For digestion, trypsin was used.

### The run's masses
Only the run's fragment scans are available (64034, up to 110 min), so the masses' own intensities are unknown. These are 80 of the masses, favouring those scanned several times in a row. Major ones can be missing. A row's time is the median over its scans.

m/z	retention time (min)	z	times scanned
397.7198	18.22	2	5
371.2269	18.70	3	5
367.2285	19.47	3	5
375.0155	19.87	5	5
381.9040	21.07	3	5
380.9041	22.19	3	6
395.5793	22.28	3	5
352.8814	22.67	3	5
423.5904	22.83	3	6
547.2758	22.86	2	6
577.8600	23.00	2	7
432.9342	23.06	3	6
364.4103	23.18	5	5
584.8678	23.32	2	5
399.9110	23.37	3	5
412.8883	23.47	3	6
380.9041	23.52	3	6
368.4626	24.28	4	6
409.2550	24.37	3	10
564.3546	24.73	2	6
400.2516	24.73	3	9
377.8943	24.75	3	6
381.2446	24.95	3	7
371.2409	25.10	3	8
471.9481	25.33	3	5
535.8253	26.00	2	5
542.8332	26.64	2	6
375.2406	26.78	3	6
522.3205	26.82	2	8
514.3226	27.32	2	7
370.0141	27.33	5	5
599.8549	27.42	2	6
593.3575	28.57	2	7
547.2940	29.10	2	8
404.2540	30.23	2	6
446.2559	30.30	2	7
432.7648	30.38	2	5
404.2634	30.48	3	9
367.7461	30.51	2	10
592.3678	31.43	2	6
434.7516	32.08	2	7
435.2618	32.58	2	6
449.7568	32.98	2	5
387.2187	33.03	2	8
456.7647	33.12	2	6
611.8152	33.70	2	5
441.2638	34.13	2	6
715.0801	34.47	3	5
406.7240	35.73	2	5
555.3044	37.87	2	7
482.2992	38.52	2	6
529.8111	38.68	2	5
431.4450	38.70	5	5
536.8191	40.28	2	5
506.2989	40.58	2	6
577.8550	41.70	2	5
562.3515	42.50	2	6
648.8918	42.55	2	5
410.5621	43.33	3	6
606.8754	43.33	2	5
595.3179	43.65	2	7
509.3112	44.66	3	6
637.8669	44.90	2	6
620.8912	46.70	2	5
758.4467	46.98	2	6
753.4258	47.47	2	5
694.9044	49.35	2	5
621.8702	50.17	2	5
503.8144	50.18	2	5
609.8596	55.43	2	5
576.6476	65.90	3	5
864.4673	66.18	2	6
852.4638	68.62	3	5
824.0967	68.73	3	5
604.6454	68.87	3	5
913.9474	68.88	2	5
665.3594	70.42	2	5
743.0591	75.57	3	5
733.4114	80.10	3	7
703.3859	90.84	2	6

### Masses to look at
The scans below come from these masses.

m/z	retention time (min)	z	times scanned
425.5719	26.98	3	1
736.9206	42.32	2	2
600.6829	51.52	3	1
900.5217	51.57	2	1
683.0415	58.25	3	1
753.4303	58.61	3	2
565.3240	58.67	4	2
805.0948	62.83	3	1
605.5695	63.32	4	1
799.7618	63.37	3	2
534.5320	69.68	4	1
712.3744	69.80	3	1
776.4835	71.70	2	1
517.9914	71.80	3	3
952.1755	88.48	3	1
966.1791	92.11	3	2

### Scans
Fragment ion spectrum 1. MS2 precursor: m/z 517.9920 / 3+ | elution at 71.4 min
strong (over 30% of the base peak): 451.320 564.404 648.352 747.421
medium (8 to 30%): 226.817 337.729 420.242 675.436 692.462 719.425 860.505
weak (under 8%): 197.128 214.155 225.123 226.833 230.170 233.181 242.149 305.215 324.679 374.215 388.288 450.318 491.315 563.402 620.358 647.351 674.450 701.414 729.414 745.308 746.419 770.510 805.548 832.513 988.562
Peptide candidates:
1) [TMTpro]-DVEVLQIK[TMTpro]	near certain
Assigned peaks:
mz,ion
214.155,internal LQ-CO
242.149,internal LQ
305.215,cleaved tag
420.242,b1
451.320,y1
491.315,a2
564.404,y2
620.358,a3
648.352,b3
674.450,y3-H2O
675.436,y3-NH3
692.462,y3
719.425,a4
729.414,b4-H2O
747.421,b4
805.548,y4
832.513,a5
860.505,b5
988.562,b6

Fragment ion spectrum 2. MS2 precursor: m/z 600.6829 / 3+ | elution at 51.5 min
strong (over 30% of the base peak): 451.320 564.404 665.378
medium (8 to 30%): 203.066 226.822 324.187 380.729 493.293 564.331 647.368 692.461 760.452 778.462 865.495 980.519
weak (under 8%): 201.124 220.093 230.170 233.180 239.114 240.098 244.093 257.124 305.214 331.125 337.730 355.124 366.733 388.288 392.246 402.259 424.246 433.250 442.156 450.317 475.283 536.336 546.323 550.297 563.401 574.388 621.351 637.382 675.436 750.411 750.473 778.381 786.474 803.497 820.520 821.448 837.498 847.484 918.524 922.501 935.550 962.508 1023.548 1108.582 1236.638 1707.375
Peptide candidates:
1) [TMTpro]-STATLSDQQIK[TMTpro]	near certain
Assigned peaks:
mz,ion
201.124,internal LS
203.066,internal SD
244.093,internal DQ
257.124,internal QQ
305.214,cleaved tag
331.125,internal SDQ
392.246,b1
451.320,y1
475.283,b2-H2O
493.293,b2
536.336,a3
546.323,b3-H2O
564.331,b3
564.404,y2
637.382,a4
647.368,b4-H2O
665.378,b4
675.436,y3-NH3
692.461,y3
750.473,a5
760.452,b5-H2O
778.462,b5
803.497,y4-NH3
820.520,y4
837.498,a6
847.484,b6-H2O
865.495,b6
918.524,y5-NH3
935.550,y5
962.508,b7-H2O
980.519,b7
1108.582,b8
1236.638,b9

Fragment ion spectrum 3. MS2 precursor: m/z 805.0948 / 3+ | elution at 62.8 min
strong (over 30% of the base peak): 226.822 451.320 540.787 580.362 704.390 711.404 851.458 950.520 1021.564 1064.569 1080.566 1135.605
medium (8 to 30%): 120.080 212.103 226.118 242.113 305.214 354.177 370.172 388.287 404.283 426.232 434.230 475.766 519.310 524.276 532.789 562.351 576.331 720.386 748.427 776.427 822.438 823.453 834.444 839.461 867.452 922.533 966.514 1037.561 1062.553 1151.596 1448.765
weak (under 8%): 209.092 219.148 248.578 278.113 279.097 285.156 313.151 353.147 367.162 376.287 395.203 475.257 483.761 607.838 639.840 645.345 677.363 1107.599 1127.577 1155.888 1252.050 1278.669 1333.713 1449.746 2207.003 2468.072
Peptide candidates:
1) [TMTpro]-VDGQFVANPTP[Oxidation]QQMEK[TMTpro]	very likely
Assigned peaks:
mz,ion
120.080,imm. F
212.103,internal NP
242.113,internal P[Oxidation]Q
285.156,internal VAN
305.214,cleaved tag
313.151,internal NPT
370.172,internal P[Oxidation]QQ
376.287,a1
404.283,b1
451.320,y1
475.257,y5-H2O++
519.310,b2
540.787,y6++
562.351,y2-H2O
576.331,b3
580.362,y2
639.840,y8++
704.390,b4
711.404,y3
822.438,y4-NH3
839.461,y4
851.458,b5
922.533,a6
950.520,b6
1021.564,b7
1062.553,y6-H2O
1080.566,y6
1135.605,b8
1278.669,y8
1333.713,b10

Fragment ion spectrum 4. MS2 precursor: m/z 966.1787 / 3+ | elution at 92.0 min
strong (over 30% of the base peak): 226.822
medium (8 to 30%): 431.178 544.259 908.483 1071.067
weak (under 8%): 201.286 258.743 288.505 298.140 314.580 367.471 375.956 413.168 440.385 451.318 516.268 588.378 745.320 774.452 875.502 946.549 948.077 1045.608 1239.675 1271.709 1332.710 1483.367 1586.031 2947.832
Peptide candidates:
1) [Acetyl]-SSVDILVPDLPESVADATVATWHK[TMTpro]	very likely
Assigned peaks:
mz,ion
298.140,b3-H2O
413.168,b4-H2O
431.178,b4
451.318,y1
516.268,a5
544.259,b5
588.378,y2
774.452,y3
875.502,y4
908.483,y14++
946.549,y5
1045.608,y6
1071.067,y17++
1332.710,y9

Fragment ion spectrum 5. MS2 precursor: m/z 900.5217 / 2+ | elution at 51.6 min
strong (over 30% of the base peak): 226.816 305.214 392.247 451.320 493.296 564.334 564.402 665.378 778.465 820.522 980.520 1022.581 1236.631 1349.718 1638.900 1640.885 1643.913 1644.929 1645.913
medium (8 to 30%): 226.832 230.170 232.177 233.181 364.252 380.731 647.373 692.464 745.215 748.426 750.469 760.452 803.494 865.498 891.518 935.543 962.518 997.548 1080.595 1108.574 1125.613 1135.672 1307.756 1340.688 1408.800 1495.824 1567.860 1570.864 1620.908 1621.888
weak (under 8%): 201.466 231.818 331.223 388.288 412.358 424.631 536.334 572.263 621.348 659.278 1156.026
Same neutral mass as scan 2, in a different charge state and at about the same time. The peaks in common include that scan's b7, b8, b9, y1, y2, y3, y4 and y5.
Peptide candidates:
1) [TMTpro]-STATLSDQQIK[TMTpro]	near certain
Assigned peaks:
mz,ion
305.214,cleaved tag
364.252,a1
392.247,b1
451.320,y1
493.296,b2
536.334,a3
564.334,b3
564.402,y2
647.373,b4-H2O
665.378,b4
692.464,y3
750.469,a5
760.452,b5-H2O
778.465,b5
803.494,y4-NH3
820.522,y4
865.498,b6
891.518,prec-H2O++
935.543,y5
962.518,b7-H2O
980.520,b7
1022.581,y6
1108.574,b8
1135.672,y7
1236.631,b9
1307.756,y9
1349.718,b10
1408.800,y10

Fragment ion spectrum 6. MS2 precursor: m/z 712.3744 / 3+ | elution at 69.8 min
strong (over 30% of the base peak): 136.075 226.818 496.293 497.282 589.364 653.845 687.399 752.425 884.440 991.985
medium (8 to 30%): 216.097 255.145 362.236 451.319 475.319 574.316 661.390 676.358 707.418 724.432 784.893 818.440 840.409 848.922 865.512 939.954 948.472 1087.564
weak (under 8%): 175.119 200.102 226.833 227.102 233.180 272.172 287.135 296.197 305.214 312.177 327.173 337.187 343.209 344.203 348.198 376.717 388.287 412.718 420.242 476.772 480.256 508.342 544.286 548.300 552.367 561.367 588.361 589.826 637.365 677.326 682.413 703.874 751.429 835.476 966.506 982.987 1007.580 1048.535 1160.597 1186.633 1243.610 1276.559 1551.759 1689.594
Peptide candidates:
1) [TMTpro]-DPGLMMVPVDDHLVHR	very likely
Assigned peaks:
mz,ion
175.119,y1
305.214,cleaved tag
312.177,y2
420.242,b1
544.286,y9++
574.316,b3
661.390,y5
687.399,b4
818.440,b5
1087.564,y9
1186.633,y10

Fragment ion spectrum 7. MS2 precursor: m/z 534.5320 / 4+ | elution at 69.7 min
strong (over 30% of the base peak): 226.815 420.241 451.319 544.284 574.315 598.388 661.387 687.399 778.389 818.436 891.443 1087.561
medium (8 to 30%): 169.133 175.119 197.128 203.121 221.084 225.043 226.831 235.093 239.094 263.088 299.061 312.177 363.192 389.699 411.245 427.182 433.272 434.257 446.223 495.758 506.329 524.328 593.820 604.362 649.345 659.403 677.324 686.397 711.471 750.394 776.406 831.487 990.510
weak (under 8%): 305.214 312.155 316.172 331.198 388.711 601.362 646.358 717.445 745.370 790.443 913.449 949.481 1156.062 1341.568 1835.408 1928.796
Same neutral mass as scan 6, at another charge and at about the same time. Recurring here: scan 6's b3, b4, b5, y1, y2, y5, y9 and y9++.
Peptide candidates:
1) [TMTpro]-DPGLMMVPVDDHLVHR	near certain
Assigned peaks:
mz,ion
169.133,internal VP-CO
175.119,y1
197.128,internal VP
235.093,internal MM-CO
263.088,internal MM
305.214,cleaved tag
312.155,internal PVD
312.177,y2
331.198,y5++
363.192,y9+++
388.711,y6++
411.245,y3
420.241,b1
427.182,internal PVDD
446.223,y7++
495.758,y8++
524.328,y4
544.284,y9++
574.315,b3
593.820,y10++
659.403,a4
661.387,y5
677.324,internal PVDDHL
687.399,b4
790.443,a5
818.436,b5
891.443,y7
949.481,b6
990.510,y8
1087.561,y9

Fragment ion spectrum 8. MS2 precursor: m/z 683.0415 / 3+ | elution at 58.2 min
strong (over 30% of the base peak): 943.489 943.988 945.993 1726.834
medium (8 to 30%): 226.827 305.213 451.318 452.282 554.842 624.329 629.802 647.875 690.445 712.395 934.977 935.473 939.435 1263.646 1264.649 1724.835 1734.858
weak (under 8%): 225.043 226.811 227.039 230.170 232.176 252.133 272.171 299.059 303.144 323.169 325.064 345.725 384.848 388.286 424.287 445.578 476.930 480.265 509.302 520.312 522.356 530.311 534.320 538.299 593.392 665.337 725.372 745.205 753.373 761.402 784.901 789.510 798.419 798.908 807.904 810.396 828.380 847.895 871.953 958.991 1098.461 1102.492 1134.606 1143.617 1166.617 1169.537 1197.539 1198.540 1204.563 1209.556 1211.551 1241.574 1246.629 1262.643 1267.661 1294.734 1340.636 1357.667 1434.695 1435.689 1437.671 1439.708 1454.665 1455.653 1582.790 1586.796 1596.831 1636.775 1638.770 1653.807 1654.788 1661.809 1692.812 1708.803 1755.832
Peptide candidates:
1) [TMTpro]-FGDEGEYRVPAAK[TMTpro]	near certain
Assigned peaks:
mz,ion
305.213,cleaved tag
345.725,y4++
424.287,a1
451.318,y1
452.282,b1
509.302,b2
522.356,y2
554.842,y7++
593.392,y3
624.329,b3
629.802,b8++
647.875,y9++
690.445,y4
712.395,y10++
725.372,a4
753.373,b4
761.402,y11-NH3++
789.510,y5
798.419,y12++
798.908,b12++
810.396,b5
939.435,b6
1102.492,b7
1241.574,b8-NH3
1294.734,y9
1340.636,b9-NH3
1357.667,b9

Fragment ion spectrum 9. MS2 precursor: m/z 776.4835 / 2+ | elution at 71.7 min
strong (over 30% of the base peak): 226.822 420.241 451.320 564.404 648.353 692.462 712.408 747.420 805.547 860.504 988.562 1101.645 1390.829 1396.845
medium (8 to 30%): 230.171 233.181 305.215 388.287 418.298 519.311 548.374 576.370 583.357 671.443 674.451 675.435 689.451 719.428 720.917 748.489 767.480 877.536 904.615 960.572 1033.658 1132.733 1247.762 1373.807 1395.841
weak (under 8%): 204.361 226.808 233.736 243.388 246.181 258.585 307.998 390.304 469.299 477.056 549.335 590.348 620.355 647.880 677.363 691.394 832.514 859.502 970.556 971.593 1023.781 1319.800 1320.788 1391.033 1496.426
The same neutral mass as scan 1, at another charge and at about the same time. Recurring here: scan 1's b3, b4, b5, b6, y1, y2, y3 and y4.
Peptide candidates:
1) [TMTpro]-DVEVLQIK[TMTpro]	near certain
Assigned peaks:
mz,ion
305.215,cleaved tag
420.241,b1
451.320,y1
519.311,b2
564.404,y2
620.355,a3
648.353,b3
674.451,y3-H2O
675.435,y3-NH3
692.462,y3
719.428,a4
747.420,b4
767.480,prec-H2O++
805.547,y4
832.514,a5
860.504,b5
904.615,y5
960.572,a6
970.556,b6-H2O
988.562,b6
1033.658,y6
1101.645,b7
1132.733,y7

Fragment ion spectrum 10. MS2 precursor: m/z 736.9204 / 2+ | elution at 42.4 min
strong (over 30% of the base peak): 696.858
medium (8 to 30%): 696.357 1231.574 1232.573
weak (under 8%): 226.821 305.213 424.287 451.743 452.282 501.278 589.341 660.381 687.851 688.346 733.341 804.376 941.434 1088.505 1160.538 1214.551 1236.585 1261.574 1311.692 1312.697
Peptide candidates:
1) [TMTpro]-QFEQQGK[TMTpro]	toss-up
Assigned peaks:
mz,ion
305.213,cleaved tag

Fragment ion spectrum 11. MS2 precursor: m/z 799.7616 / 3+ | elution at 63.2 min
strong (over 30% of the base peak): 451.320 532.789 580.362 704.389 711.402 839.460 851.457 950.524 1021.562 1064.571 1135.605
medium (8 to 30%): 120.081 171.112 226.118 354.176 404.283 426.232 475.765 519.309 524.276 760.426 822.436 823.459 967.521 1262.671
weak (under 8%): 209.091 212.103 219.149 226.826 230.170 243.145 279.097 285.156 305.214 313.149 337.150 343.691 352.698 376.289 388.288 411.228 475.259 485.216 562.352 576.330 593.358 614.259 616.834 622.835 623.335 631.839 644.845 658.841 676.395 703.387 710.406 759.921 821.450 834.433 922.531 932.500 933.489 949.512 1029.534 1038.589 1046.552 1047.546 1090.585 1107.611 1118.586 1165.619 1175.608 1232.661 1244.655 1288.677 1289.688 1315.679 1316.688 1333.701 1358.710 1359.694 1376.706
Compared with scan 3, the neutral mass is about 16.00 Da lighter. Recurring here: that scan's b6, b7, b8, b10, y1, y2, y3 and y4. Moved by the same mass, divided by the ion's charge: scan 3's y6 to 1064.571, y6++ to 532.789, y8 to 1262.671, y8++ to 631.839.
Peptide candidates:
1) [TMTpro]-VDGQFVANPTPQQMEK[TMTpro]	near certain
Assigned peaks:
mz,ion
120.081,imm. F
171.112,internal VA
212.103,internal NP
226.118,internal PQ
285.156,internal VAN
305.214,cleaved tag
313.149,internal NPT
354.176,internal PQQ
376.289,a1
404.283,b1
411.228,y4-H2O++
451.320,y1
475.259,y5-H2O++
485.216,internal PQQM
519.309,b2
524.276,y6-NH3++
532.789,y6++
562.352,y2-H2O
576.330,b3
580.362,y2
614.259,internal PQQME
622.835,y8-H2O++
623.335,y8-H2O++ M+1
631.839,y8++
676.395,a4
704.389,b4
711.402,y3
821.450,y4-H2O
822.436,y4-NH3
823.459,a5
834.433,b5-NH3
839.460,y4
851.457,b5
922.531,a6
949.512,y5-H2O
950.524,b6
967.521,y5
1021.562,b7
1046.552,y6-H2O
1047.546,y6-NH3
1064.571,y6
1107.611,a8
1118.586,b8-NH3
1135.605,b8
1165.619,y7
1232.661,b9
1244.655,y8-H2O
1262.671,y8
1316.688,b10-NH3
1333.701,b10
1358.710,y9-H2O
1359.694,y9-NH3
1376.706,y9

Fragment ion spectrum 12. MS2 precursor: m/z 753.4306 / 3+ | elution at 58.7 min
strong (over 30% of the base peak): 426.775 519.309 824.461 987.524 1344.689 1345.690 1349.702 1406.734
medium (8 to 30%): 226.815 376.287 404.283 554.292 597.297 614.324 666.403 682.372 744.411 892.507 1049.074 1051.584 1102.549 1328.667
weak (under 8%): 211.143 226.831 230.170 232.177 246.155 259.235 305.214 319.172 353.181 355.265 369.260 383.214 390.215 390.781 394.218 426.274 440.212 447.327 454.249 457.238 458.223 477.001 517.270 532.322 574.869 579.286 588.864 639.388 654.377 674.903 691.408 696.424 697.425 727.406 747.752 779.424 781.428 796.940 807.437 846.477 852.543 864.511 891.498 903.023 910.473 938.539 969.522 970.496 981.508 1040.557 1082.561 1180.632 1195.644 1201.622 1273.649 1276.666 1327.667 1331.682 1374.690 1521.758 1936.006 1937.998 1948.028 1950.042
Peptide candidates:
1) [TMTpro]-K[TMTpro]DPNLTAEDVIAHAR	near certain
Assigned peaks:
mz,ion
246.155,y2
305.214,cleaved tag
369.260,b1++
383.214,y3
426.775,b2++
454.249,y4
532.322,b4++
588.864,b5++
639.388,b6++
666.403,y6
674.903,b7++
747.752,prec-NH3+++
781.428,y7
796.940,b9++
846.477,b10++
852.543,b2
903.023,b11++
910.473,y8
938.539,b12++
981.508,y9
1082.561,y10
1195.644,y11
1406.734,y13
1521.758,y14

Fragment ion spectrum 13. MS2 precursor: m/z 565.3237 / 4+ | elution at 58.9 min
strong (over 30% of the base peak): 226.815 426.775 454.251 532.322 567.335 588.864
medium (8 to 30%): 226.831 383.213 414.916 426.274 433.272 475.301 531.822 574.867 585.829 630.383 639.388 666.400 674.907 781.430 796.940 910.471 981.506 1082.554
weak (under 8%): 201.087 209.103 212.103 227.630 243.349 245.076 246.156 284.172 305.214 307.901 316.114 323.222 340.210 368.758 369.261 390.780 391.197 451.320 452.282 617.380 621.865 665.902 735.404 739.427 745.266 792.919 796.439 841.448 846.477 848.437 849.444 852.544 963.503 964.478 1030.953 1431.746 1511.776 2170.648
Same neutral mass as scan 12, in a different charge state and at about the same time. Recurring here: that scan's y2, y3, y4, y6, y7, y8, y9 and y10.
Peptide candidates:
1) [TMTpro]-K[TMTpro]DPNLTAEDVIAHAR	near certain
Assigned peaks:
mz,ion
201.087,internal AE
209.103,internal AH
212.103,internal PN
227.630,y4++
245.076,internal ED
246.156,y2
284.172,y5++
305.214,cleaved tag
316.114,internal AED
369.261,b1++
383.213,y3
426.775,b2++
454.251,y4
475.301,b3++
532.322,b4++
567.335,y5
588.864,b5++
630.383,b6-H2O++
639.388,b6++
665.902,b7-H2O++
666.400,y6
674.907,b7++
739.427,b8++
781.430,y7
796.940,b9++
846.477,b10++
852.544,b2
910.471,y8
963.503,y9-H2O
964.478,y9-NH3
981.506,y9
1082.554,y10

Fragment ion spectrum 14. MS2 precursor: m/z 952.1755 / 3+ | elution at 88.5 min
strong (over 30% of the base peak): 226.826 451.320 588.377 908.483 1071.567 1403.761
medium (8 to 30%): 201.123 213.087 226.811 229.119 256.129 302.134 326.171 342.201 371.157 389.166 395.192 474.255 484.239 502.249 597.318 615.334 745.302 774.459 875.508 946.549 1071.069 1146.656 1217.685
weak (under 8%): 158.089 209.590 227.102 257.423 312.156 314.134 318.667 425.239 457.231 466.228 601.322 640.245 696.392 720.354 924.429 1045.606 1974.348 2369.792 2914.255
Against scan 4, the neutral mass is about 42.01 Da lighter. The peaks in common include scan 4's y1, y2, y3, y4, y5, y6, y14++ and y17++. Shifted by that mass: scan 4's b4 to 389.166, b5 to 502.249.
Peptide candidates:
1) SSVDILVPDLPESVADATVATWHK[TMTpro]	near certain
Assigned peaks:
mz,ion
201.123,internal TV
213.087,internal PD
227.102,internal PE
229.119,internal DI
256.129,b3-H2O
302.134,internal SVD
312.156,internal VPD
314.134,internal PES
326.171,internal PDL
342.201,internal DIL
371.157,b4-H2O
389.166,b4
425.239,internal LVPD
451.320,y1
474.255,a5
484.239,b5-H2O
502.249,b5
588.377,y2
597.318,b6-H2O
615.334,b6
696.392,b7-H2O
774.459,y3
875.508,y4
908.483,y14++
946.549,y5
1045.606,y6
1071.069,y17++
1071.567,y17++ M+1
1146.656,y7
1217.685,y8
1403.761,y10

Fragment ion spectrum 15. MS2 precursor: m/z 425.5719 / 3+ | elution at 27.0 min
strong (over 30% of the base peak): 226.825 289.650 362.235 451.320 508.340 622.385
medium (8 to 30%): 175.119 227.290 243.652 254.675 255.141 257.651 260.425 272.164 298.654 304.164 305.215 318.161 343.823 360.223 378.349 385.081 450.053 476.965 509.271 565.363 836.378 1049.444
Peptide candidates:
1) [TMTpro]-GM[Oxidation]SGGGGK[TMTpro]	near certain
Assigned peaks:
mz,ion
254.675,y2++
305.215,cleaved tag
362.235,b1
451.320,y1
508.340,y2
509.271,b2
565.363,y3
622.385,y4

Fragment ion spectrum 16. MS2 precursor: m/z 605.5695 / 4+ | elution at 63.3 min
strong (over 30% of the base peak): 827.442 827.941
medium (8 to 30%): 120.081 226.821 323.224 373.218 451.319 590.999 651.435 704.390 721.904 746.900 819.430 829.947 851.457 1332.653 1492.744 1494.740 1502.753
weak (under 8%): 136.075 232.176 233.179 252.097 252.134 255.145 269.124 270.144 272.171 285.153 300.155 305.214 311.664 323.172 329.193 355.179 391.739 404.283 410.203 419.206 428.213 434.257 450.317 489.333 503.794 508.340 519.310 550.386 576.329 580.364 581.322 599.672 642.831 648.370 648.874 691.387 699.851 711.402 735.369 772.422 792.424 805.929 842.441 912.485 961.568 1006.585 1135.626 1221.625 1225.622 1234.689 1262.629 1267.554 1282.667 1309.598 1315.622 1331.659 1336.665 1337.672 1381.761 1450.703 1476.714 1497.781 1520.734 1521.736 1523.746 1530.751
Peptide candidates: unidentified

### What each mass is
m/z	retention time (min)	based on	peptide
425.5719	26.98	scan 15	[TMTpro]-GM[Oxidation]SGGGGK[TMTpro]
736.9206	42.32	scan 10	[TMTpro]-QFEQQGK[TMTpro] (uncertain)
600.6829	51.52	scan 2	[TMTpro]-STATLSDQQIK[TMTpro]
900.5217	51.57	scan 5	[TMTpro]-STATLSDQQIK[TMTpro]
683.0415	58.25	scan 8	[TMTpro]-FGDEGEYRVPAAK[TMTpro]
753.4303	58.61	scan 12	[TMTpro]-K[TMTpro]DPNLTAEDVIAHAR
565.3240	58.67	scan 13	[TMTpro]-K[TMTpro]DPNLTAEDVIAHAR
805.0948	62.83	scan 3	[TMTpro]-VDGQFVANPTP[Oxidation]QQMEK[TMTpro]
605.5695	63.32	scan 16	unassigned
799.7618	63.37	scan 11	[TMTpro]-VDGQFVANPTPQQMEK[TMTpro]
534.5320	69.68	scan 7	[TMTpro]-DPGLMMVPVDDHLVHR
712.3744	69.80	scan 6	[TMTpro]-DPGLMMVPVDDHLVHR
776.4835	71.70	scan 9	[TMTpro]-DVEVLQIK[TMTpro]
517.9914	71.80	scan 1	[TMTpro]-DVEVLQIK[TMTpro]
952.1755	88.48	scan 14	SSVDILVPDLPESVADATVATWHK[TMTpro]
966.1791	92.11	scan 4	[Acetyl]-SSVDILVPDLPESVADATVATWHK[TMTpro]